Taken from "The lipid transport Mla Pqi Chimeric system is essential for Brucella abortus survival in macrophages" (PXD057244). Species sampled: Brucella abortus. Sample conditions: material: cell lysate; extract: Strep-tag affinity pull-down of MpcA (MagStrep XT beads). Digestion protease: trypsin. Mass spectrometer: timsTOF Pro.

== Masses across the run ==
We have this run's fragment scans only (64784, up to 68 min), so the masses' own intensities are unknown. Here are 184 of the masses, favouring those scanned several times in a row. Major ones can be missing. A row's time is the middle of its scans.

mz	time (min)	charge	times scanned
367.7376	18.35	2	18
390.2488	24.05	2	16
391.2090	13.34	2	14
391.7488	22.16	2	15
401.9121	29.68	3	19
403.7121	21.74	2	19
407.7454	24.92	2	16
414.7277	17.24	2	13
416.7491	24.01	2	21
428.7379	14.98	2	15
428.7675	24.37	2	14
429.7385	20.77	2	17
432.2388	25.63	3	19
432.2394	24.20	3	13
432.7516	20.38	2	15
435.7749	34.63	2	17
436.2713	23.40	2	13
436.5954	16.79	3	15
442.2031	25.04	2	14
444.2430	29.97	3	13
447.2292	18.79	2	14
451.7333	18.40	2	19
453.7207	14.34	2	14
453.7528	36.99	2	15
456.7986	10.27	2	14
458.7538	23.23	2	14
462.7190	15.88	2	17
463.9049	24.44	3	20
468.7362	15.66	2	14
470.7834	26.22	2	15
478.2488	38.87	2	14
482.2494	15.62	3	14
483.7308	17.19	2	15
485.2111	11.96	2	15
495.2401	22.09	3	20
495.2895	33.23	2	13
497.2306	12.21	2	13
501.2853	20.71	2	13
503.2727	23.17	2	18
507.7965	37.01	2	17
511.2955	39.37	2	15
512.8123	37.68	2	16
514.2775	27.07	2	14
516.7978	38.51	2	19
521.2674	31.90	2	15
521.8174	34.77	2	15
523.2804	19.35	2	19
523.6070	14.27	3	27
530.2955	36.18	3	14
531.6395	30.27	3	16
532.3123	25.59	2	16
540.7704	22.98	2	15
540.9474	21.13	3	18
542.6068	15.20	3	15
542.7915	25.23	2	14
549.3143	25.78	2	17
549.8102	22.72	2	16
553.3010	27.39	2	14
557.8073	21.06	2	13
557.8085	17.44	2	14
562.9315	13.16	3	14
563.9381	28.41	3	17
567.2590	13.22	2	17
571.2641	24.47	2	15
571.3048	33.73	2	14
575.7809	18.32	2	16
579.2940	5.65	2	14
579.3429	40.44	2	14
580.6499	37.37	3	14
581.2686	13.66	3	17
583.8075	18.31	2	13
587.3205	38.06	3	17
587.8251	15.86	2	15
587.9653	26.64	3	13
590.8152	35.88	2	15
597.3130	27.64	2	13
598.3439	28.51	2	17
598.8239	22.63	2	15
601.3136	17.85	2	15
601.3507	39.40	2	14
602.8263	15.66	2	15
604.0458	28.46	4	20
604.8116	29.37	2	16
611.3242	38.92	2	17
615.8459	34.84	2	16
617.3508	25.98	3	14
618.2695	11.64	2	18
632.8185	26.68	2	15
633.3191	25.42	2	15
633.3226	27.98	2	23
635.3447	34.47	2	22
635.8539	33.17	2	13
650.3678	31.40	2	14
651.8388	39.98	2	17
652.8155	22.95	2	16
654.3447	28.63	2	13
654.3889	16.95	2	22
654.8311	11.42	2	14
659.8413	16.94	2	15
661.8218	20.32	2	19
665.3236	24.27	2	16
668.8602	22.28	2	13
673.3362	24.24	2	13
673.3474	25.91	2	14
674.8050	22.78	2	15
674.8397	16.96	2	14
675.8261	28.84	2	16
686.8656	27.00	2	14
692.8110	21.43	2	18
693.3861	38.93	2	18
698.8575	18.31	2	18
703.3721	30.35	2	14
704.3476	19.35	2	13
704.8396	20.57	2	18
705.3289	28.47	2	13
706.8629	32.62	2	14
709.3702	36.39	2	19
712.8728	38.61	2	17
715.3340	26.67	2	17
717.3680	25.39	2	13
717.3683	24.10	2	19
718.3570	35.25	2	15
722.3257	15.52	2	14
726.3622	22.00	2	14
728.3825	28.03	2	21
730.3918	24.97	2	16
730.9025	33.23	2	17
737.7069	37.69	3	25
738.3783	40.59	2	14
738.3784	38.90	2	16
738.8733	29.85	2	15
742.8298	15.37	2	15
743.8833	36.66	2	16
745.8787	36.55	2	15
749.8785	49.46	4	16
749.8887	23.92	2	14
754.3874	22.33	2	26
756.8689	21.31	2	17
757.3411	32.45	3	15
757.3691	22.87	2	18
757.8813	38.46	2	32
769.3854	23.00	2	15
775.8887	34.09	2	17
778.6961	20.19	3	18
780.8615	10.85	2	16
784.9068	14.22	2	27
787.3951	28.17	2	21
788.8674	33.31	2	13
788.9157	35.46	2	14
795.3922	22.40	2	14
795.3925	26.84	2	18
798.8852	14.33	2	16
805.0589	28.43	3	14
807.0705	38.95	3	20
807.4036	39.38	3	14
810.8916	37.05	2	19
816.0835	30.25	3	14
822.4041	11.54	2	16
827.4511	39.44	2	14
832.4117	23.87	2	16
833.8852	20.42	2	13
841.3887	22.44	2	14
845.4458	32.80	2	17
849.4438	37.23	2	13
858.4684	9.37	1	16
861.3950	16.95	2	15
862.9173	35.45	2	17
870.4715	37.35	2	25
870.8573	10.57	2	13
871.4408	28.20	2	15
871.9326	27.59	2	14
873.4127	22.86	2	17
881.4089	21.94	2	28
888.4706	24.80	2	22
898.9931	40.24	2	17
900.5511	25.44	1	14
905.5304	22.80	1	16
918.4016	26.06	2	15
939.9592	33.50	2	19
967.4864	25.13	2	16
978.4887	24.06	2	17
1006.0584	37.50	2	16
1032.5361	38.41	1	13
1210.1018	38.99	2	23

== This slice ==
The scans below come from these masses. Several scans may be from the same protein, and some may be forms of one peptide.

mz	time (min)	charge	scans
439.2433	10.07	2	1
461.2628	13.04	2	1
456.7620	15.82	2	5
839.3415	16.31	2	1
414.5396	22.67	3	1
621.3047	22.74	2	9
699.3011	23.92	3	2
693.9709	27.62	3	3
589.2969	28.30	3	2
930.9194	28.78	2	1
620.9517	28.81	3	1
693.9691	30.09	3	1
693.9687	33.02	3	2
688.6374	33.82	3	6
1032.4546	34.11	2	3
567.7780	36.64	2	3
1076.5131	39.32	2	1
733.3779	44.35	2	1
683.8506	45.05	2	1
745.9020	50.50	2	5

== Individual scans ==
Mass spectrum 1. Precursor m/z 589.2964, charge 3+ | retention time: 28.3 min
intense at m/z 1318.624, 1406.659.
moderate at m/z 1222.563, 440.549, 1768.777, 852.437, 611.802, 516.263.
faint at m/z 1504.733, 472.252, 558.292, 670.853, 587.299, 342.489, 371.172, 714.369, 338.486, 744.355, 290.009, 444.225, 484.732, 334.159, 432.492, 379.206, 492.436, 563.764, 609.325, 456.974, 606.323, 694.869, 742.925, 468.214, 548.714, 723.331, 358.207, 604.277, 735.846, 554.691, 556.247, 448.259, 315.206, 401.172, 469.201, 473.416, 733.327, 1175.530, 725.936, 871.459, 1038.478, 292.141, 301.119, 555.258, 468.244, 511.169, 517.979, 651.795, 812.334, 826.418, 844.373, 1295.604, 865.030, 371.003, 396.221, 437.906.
What each peak is:
1406.659: y13
1222.563: y11
516.263: y4
587.299: y5
744.355: y14-18^2+
379.206: y3
1038.478: y9
651.795: y12-17^2+
Peptide: LFVSPPSAN[Deamidated]QHAHFGR (45%); LFVSPPSANQ[Deamidated]HAHFGR (15%)

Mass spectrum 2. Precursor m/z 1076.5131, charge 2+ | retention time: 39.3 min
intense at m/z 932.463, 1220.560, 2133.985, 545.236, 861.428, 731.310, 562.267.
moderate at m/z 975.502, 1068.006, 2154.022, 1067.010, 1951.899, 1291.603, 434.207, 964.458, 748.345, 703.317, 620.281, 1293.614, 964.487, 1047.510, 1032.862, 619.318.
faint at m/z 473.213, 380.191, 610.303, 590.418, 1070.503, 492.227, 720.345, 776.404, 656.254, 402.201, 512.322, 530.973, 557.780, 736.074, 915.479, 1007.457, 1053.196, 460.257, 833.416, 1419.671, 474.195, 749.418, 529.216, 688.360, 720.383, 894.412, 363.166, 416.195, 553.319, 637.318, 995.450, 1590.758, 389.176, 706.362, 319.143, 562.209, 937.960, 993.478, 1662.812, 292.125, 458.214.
What each peak is:
932.463: b8
1220.560: y11
545.236: b5-17
861.428: b7
731.310: b6-17
562.267: b5
1068.006: precursor-17^2+
1291.603: y12
434.207: int(AYQA)
748.345: b6
473.213: b4-18
720.345: a6
460.257: y4
1419.671: b12
474.195: b4-17
363.166: b3
1590.758: y14
Peptide: QAYQAWLAPENFDSAGQQK (90%)

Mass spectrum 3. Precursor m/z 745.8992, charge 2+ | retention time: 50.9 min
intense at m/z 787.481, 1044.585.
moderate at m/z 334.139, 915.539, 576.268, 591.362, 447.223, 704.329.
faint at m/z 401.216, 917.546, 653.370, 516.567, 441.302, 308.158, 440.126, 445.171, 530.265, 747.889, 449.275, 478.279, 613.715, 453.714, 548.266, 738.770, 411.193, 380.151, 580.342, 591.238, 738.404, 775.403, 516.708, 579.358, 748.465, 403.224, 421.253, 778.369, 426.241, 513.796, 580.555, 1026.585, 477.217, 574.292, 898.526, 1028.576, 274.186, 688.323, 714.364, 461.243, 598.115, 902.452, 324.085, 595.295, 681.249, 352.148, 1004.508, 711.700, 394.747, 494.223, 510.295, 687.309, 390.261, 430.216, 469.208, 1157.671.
What each peak is:
1044.585: y8
334.139: b3
447.223: b4
1157.671: y9
Peptide: FEGIFRQHMVVK (60%)

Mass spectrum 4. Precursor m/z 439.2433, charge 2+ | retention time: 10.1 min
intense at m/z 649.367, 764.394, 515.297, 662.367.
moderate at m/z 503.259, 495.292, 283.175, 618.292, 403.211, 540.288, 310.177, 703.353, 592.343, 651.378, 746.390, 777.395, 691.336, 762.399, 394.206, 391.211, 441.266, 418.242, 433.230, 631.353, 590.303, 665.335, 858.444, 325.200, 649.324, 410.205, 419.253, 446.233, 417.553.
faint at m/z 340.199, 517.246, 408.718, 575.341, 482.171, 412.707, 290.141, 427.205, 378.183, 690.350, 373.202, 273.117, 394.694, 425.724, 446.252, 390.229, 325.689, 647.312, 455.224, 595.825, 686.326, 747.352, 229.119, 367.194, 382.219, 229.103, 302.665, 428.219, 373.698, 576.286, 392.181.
What each peak is:
649.367: y6
764.394: y7
495.292: y4
283.175: int(PGK)
310.177: y2
592.343: y5
746.390: y7-18
340.199: int(GPGK)
229.119: b2
373.698: y7-18^2+
Peptide: LDGPGKYK (99%)

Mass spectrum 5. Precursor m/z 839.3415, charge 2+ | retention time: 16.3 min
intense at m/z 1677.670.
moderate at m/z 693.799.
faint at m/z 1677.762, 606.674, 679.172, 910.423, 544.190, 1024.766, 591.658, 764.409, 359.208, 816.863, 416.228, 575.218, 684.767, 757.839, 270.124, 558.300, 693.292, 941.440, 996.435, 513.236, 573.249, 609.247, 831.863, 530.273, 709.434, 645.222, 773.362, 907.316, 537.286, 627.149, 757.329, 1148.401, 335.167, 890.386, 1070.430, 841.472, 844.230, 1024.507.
What each peak is:
910.423: y8
359.208: y3
416.228: y4
684.767: y11-17^2+
693.292: y11^2+
513.236: y5-17
530.273: y5
773.362: y7
1148.401: b8
Peptide: YEWEC[Carbamidomethyl]HNENGPSR (90%)

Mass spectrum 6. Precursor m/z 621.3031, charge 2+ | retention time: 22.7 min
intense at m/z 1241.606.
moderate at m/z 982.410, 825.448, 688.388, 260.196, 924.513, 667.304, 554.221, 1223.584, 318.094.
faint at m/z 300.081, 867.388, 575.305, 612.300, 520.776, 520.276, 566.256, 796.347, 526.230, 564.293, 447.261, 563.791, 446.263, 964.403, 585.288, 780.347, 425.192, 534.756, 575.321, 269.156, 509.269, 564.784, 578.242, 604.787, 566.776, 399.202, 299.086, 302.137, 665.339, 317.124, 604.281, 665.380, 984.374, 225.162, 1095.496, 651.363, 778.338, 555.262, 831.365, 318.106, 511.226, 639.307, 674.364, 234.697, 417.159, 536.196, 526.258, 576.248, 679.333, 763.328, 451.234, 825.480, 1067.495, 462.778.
What each peak is:
1241.606: precursor
982.410: b9
825.448: y7
688.388: y6
260.196: y2
924.513: y8
667.304: b6
554.221: b5
318.094: b3
300.081: b3-18
867.388: b8
575.305: y5
612.300: precursor-18^2+
520.776: y9^2+ M+1
520.276: y9^2+
796.347: b7
526.230: a5
564.293: y10^2+ M+1
563.791: y10^2+
446.263: y4
964.403: b9-18
425.192: b8-18^2+
302.137: int(SDV)
1095.496: b10
778.338: b7-18
639.307: a6
417.159: b4
1067.495: a10
Peptide: DSDVHLEADIK (99%)

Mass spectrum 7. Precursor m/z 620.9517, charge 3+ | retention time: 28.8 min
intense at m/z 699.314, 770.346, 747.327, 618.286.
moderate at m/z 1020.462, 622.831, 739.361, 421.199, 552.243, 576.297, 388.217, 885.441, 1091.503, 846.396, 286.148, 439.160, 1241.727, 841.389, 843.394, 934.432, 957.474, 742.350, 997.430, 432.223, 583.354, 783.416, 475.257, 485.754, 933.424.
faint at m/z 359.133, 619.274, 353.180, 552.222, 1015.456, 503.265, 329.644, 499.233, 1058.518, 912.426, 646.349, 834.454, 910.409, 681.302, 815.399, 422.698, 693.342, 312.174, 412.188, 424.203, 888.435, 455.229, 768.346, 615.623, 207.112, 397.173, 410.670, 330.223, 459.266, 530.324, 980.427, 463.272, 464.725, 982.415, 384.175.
What each peak is:
699.314: b6
770.346: b7
747.327: y6
618.286: y5
1020.462: y9
421.199: b8^2+
552.243: b5
1091.503: y10
846.396: y7
286.148: y2-17
439.160: b4
841.389: b8
997.430: b10-18
432.223: y3
933.424: y8
1015.456: b10
503.265: y4
499.233: b10-18^2+
910.409: b9-18
681.302: b6-18
412.188: b8-18^2+
Peptide: HGDELFAASSVEDAEQR (99%)
Likely interfering peptide: AITAFYTSPSGK, 2+, precursor 621.82. Ions: y5 475.257, y7 739.361, y9 957.474, y10 1058.518

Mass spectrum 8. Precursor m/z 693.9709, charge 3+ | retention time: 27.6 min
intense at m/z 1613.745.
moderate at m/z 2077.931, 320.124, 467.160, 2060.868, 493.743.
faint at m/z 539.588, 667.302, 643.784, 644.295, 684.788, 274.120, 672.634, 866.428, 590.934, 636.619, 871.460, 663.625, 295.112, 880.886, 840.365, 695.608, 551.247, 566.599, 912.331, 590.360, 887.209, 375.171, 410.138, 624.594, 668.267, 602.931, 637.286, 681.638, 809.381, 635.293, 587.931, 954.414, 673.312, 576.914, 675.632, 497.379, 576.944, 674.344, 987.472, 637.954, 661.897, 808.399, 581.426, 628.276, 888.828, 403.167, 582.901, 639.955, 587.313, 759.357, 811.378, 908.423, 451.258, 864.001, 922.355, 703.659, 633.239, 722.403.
What each peak is:
1613.745: y15
320.124: b3
467.160: b4
493.743: y9^2+
643.784: y12^2+
672.634: precursor-64^3+
636.619: y17^3+
880.886: y16^2+
551.247: y10^2+
410.138: int(DFM[Oxidation])
954.414: y17^2+
628.276: int(PMVAND)
Peptide: GDFM[Oxidation]PMVANDGPHYGDNVK (90%)

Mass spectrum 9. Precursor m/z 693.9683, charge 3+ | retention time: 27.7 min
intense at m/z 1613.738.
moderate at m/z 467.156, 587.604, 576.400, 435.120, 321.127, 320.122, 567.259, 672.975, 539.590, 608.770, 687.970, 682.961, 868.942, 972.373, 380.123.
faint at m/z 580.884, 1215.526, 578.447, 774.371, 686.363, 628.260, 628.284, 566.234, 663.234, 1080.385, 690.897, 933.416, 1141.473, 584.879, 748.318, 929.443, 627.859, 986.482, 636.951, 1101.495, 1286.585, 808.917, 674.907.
Same precursor as scan 8 and at about the same time. The peaks in common include scan 8's b3, b4 and y15.
What each peak is:
1613.738: y15
467.156: b4
320.122: b3
687.970: precursor-18^3+
1215.526: y11
929.443: y8
986.482: y9
1101.495: y10
1286.585: y12
Peptide: GDFM[Oxidation]PMVANDGPHYGDNVK (85%)

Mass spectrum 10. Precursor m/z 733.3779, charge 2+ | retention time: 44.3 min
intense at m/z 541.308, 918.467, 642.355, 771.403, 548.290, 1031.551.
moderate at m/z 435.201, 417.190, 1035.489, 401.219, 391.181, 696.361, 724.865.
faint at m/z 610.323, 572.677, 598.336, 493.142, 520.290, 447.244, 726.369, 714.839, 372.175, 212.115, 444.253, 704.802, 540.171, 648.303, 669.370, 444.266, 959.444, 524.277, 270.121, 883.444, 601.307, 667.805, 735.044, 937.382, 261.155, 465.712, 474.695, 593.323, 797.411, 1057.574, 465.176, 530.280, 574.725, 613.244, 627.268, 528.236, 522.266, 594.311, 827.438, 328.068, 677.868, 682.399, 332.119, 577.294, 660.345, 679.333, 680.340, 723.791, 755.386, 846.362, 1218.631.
What each peak is:
541.308: y5
918.467: y8
642.355: y6
771.403: y7
548.290: b4
1031.551: y9
435.201: b3
417.190: b3-18
401.219: int(TWL)
724.865: precursor-17^2+
520.290: a4
444.253: y4
524.277: y5-17
530.280: b4-18
Peptide: FTWLFETPPATR (99%)

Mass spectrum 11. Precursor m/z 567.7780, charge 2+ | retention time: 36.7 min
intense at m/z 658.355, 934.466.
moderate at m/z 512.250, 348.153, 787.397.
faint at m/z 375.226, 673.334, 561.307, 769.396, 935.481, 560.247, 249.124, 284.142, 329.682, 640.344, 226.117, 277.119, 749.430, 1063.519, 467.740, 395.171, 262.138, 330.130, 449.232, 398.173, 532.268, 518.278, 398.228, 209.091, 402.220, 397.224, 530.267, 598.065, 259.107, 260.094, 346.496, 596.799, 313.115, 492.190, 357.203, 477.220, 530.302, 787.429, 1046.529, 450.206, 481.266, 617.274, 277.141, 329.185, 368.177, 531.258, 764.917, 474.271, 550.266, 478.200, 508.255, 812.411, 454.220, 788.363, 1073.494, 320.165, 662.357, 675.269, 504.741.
What each peak is:
658.355: y5
934.466: y7
512.250: int(PWLD)
348.153: b3
787.397: y6
375.226: y3
561.307: y4
769.396: y6-18
560.247: int(FEPW)
249.124: int(EF-28)
329.682: y5^2+
640.344: y5-18
277.119: int(EF)
1063.519: y8
467.740: y7^2+
262.138: y2
532.268: y8^2+
397.224: int(PWL)
259.107: int(EF-18)
320.165: a3
Peptide: AEFEPWLDK (99%)

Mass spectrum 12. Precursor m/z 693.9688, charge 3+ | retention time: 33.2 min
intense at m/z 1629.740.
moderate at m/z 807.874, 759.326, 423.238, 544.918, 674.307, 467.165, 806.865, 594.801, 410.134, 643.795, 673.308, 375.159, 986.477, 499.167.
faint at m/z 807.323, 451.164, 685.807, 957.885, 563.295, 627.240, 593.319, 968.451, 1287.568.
What each peak is:
1629.740: y15
806.865: y15-17^2+
643.795: y12^2+
986.477: y9
451.164: b4
968.451: y9-18
Peptide: GDFMPM[Oxidation]VANDGPHYGDNVK (50%); GDFM[Oxidation]PMVANDGPHYGDNVK (10%)

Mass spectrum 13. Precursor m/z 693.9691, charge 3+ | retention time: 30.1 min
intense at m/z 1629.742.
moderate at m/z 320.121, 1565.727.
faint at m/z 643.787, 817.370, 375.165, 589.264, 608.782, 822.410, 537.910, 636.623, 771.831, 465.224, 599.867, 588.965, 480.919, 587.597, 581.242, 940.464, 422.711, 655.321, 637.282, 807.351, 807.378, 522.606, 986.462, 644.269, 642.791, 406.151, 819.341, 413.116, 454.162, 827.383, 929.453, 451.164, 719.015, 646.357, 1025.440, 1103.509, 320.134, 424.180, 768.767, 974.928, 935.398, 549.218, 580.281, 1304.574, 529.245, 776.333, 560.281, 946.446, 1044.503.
The same precursor as scan 9, but 2 min later. A modification may sit on another residue here, which would move the fragments between the two sites. Shared peaks include that scan's b3, y8 and y9.
What each peak is:
1629.742: y15
320.121: b3
1565.727: y15-64
643.787: y12^2+
465.224: y8^2+
986.462: y9
644.269: int(PM[Oxidation]VAND)
929.453: y8
451.164: b4
Peptide: GDFMPM[Oxidation]VANDGPHYGDNVK (75%); GDFM[Oxidation]PMVANDGPHYGDNVK (15%)

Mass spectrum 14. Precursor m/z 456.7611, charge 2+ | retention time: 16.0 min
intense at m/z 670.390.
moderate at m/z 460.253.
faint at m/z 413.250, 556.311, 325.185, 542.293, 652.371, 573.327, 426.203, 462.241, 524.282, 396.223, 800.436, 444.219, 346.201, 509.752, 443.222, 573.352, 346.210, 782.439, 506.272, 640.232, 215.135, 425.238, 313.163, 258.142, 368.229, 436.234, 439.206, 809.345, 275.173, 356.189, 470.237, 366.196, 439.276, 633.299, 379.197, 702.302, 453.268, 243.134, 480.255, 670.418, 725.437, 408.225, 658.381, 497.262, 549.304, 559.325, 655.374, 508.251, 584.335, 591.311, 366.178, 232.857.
What each peak is:
670.390: y6
460.253: y4
556.311: y5-17
325.185: int(PLN)
524.282: int(PLNAQ)
396.223: int(PLNA)
443.222: y4-17
346.210: y3
258.142: y2-17
275.173: y2
453.268: b4
243.134: b2
549.304: b5-18
Peptide: LEPLNAQK (99%)

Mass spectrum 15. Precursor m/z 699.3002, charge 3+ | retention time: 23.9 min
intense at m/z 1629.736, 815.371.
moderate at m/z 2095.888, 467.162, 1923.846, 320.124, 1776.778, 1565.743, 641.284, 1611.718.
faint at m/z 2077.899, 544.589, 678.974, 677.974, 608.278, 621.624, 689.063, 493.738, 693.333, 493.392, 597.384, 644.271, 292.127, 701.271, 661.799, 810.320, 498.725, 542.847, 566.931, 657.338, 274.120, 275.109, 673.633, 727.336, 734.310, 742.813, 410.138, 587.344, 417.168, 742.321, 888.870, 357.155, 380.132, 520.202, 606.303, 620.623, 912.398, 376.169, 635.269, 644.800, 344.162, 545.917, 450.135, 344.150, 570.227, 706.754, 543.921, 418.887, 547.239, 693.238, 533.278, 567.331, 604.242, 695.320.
Relative to scan 8, the neutral mass is about 15.99 Da heavier. The peaks in common include that scan's b3, b4 and y9^2+. Shifted by that mass: that scan's y15 to 1629.736.
What each peak is:
1629.736: y15
815.371: y15^2+
2095.888: precursor
467.162: b4
1923.846: y17
320.124: b3
1776.778: y16
1565.743: y15-64
1611.718: y15-18
677.974: precursor-64^3+
608.278: y11^2+
493.738: y9^2+
693.333: y13^2+
644.271: int(PM[Oxidation]VAND)
292.127: a3
701.271: b13^2+
810.320: b7
410.138: int(DFM[Oxidation])
635.269: y12-17^2+
344.162: int(PM[Oxidation]V)
693.238: b6-18
Peptide: GDFM[Oxidation]PM[Oxidation]VANDGPHYGDNVK (90%)

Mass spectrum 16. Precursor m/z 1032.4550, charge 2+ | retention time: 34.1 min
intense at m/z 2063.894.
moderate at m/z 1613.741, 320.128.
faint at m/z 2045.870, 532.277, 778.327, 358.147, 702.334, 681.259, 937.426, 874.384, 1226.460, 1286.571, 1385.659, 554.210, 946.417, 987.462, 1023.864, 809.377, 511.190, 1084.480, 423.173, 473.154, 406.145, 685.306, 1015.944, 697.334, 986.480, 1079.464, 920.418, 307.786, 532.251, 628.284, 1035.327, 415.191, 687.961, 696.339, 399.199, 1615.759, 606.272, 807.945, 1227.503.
Against scan 9, the neutral mass is about 15.99 Da lighter. The peaks in common include scan 9's b3, y9, y12 and y15.
What each peak is:
2063.894: precursor
1613.741: y15
320.128: b3
532.277: y5
778.327: b7
937.426: y17-18^2+
1286.571: y12
1385.659: y13
946.417: y17^2+
1084.480: y10-17
986.480: y9
628.284: int(PMVAND)
Peptide: GDFMPMVANDGPHYGDNVK (90%)

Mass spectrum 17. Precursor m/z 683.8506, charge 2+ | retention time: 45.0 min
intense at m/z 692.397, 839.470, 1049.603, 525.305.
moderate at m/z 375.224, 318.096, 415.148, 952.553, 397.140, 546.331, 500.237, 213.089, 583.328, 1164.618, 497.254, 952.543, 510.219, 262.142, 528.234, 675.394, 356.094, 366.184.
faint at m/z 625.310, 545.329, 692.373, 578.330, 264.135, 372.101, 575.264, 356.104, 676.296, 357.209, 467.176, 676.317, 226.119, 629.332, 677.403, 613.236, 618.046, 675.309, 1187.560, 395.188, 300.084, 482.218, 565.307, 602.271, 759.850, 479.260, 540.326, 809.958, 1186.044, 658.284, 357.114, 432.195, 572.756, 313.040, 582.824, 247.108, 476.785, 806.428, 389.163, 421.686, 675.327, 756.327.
What each peak is:
692.397: y6
839.470: y7
1049.603: y9
525.305: y9^2+
375.224: y3
318.096: b3
415.148: b4
952.553: y8
397.140: b4-18
500.237: a5
213.089: int(DP)
1164.618: y10
510.219: b5-18
262.142: y2
528.234: b5
675.394: int(PLFFAV)
366.184: int(FFA)
545.329: y5
357.209: y3-18
675.309: b6
300.084: b3-18
582.824: y10^2+
476.785: y8^2+
675.327: precursor-17^2+
Peptide: SDDPLFFAVIDK (99%)

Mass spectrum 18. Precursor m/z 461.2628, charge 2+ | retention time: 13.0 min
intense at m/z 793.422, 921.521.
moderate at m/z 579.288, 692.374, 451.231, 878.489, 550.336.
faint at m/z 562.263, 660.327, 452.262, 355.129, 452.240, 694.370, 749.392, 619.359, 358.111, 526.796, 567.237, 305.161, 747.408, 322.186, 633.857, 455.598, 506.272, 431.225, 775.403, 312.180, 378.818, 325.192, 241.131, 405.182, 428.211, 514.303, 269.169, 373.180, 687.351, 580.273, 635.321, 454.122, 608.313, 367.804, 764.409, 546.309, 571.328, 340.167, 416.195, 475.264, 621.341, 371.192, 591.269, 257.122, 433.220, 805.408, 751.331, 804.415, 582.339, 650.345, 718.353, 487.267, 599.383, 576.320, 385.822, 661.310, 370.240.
What each peak is:
793.422: y6
921.521: precursor
579.288: y4
692.374: y5
451.231: y3
562.263: y4-17
452.262: precursor-18^2+
305.161: y2-17
747.408: b6
322.186: y2
775.403: y6-18
371.192: int(LQE)
433.220: y3-18
Peptide: KTLQEFR (99%)

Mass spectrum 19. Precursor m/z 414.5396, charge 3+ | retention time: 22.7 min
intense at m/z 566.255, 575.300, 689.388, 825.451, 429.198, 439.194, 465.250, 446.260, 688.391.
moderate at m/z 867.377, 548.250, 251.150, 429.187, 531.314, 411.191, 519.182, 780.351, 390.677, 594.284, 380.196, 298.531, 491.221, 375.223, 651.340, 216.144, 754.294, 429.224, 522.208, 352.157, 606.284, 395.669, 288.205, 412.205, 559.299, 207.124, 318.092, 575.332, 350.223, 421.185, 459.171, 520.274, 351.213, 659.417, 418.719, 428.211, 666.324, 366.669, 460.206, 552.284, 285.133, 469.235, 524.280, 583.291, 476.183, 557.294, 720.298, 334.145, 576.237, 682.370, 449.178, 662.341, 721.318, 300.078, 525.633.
Same neutral mass as scan 6, at another charge and at about the same time. The peaks in common include scan 6's b3, b8, y4, y5, y6, y7 and y9^2+.
What each peak is:
575.300: y5
825.451: y7
429.198: int(LEAD)
439.194: int(SDVH)
446.260: y4
688.391: y6
867.377: b8
548.250: b10^2+
375.223: y3
318.092: b3
520.274: y9^2+
557.294: y5-18
300.078: b3-18
Peptide: DSDVHLEADIK (99%)

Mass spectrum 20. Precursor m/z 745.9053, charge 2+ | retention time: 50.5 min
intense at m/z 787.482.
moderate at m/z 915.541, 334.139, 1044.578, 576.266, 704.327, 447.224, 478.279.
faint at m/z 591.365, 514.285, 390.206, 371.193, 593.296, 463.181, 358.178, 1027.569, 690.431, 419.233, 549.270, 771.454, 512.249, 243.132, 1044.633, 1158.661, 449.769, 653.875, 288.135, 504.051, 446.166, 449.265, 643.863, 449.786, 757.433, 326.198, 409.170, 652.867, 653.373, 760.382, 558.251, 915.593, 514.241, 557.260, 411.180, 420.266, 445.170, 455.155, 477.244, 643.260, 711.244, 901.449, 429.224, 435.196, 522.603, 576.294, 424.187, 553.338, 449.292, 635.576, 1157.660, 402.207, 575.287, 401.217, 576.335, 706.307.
What each peak is:
334.139: b3
1044.578: y8
447.224: b4
1157.660: y9
Peptide: FEGIFRQHMVVK (70%)

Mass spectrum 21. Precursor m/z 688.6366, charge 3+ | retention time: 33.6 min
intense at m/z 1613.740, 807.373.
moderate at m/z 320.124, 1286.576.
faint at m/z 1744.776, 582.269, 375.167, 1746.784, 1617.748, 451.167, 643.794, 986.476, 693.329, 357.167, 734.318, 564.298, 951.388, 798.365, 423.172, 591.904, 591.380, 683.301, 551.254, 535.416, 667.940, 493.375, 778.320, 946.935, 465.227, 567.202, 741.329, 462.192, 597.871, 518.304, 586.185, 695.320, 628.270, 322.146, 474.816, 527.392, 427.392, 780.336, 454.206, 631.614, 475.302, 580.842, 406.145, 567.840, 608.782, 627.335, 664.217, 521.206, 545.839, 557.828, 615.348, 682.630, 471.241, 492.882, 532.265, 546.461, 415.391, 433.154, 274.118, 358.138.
The same neutral mass as scan 16, in a different charge state. Shared peaks include scan 16's b3, b7, y5, y9, y12 and y15.
What each peak is:
1613.740: y15
807.373: y15^2+
320.124: b3
1286.576: y12
1744.776: y16
582.269: y16^3+
451.167: b4
643.794: y12^2+
986.476: y9
693.329: y13^2+
798.365: y15-18^2+
423.172: a4
551.254: y10^2+
778.320: b7
465.227: y8^2+
682.630: precursor-18^3+
532.265: y5
433.154: b4-18
358.138: int(ANDG)
Peptide: GDFMPMVANDGPHYGDNVK (90%)

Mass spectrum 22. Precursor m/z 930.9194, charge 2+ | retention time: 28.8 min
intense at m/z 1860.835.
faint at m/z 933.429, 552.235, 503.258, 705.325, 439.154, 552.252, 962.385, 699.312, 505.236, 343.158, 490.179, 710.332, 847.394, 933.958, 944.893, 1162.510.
The same neutral mass as scan 7, at another charge and at about the same time. Shared peaks include scan 7's b4, b5, b6, y4 and y8.
What each peak is:
1860.835: precursor
933.429: y8
552.235: b5
503.258: y4
439.154: b4
699.312: b6
1162.510: y11
Peptide: HGDELFAASSVEDAEQR (90%)

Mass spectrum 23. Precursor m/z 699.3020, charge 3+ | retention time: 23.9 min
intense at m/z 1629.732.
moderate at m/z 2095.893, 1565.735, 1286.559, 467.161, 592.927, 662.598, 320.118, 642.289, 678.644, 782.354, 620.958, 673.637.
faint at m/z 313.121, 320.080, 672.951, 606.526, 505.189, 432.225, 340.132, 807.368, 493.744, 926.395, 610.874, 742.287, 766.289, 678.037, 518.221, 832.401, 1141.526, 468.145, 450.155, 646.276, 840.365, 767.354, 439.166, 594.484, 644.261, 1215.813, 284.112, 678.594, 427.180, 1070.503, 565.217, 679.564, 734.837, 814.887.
The same precursor as scan 15 and at about the same time. Shared peaks include scan 15's b3, b4, y9^2+ and y15.
What each peak is:
1629.732: y15
2095.893: precursor
1565.735: y15-64
1286.559: y12
467.161: b4
592.927: y16^3+
320.118: b3
493.744: y9^2+
832.401: y7
439.166: a4
Peptide: GDFM[Oxidation]PM[Oxidation]VANDGPHYGDNVK (90%)

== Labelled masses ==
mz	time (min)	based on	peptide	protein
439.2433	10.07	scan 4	LDGPGKYK	BruAb2_0820
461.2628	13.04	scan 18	KTLQEFR	Acetyltransferase, GNAT family (Q579Z2)
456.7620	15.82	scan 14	LEPLNAQK	Acetyltransferase, GNAT family (Q579Z2)
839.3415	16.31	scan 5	YEWEC[Carbamidomethyl]HNENGPSR	Acetyltransferase, GNAT family (Q579Z2)
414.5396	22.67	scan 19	DSDVHLEADIK	BruAb2_0820
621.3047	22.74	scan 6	DSDVHLEADIK	BruAb2_0820
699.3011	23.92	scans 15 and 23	GDFM[Oxidation]PM[Oxidation]VANDGPHYGDNVK	BruAb2_0820
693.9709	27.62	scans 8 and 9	GDFM[Oxidation]PMVANDGPHYGDNVK	BruAb2_0820
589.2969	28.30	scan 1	LFVSPPSAN[Deamidated]QHAHFGR (only a guess)	BruAb2_0820, if the peptide is right
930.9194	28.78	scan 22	HGDELFAASSVEDAEQR	Acetyltransferase, GNAT family (Q579Z2)
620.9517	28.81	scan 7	HGDELFAASSVEDAEQR	Acetyltransferase, GNAT family (Q579Z2)
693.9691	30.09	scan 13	GDFMPM[Oxidation]VANDGPHYGDNVK (site uncertain)	BruAb2_0820
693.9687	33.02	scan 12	GDFMPM[Oxidation]VANDGPHYGDNVK (only a guess)	BruAb2_0820, if the peptide is right
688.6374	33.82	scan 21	GDFMPMVANDGPHYGDNVK	BruAb2_0820
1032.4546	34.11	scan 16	GDFMPMVANDGPHYGDNVK	BruAb2_0820
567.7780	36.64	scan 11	AEFEPWLDK	Acetyltransferase, GNAT family (Q579Z2)
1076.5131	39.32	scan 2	QAYQAWLAPENFDSAGQQK	Acetyltransferase, GNAT family (Q579Z2)
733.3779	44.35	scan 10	FTWLFETPPATR	Acetyltransferase, GNAT family (Q579Z2)
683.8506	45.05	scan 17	SDDPLFFAVIDK	Acetyltransferase, GNAT family (Q579Z2)
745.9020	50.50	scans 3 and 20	FEGIFRQHMVVK (uncertain)	Acetyltransferase, GNAT family (Q579Z2), if the peptide is right

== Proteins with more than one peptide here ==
- Scans 2, 5, 7, 10, 11, 14, 17, 18 and 22: 8 peptides of Acetyltransferase, GNAT family (BruAb2_0091, Q579Z2). These scans cover residues 25-70, 74-85, 143-155 and 197-222 of its 225 residues. Scans 3 and 20 may belong here too.
- Scans 4, 6, 8, 9, 13, 15, 16, 19, 21 and 23: 3 peptides of UPF0423 protein BruAb2_0820 (BruAb2_0820, Q577H1). These scans cover residues 61-71 and 106-132 of its 182 residues. Scans 1 and 12 may belong here too.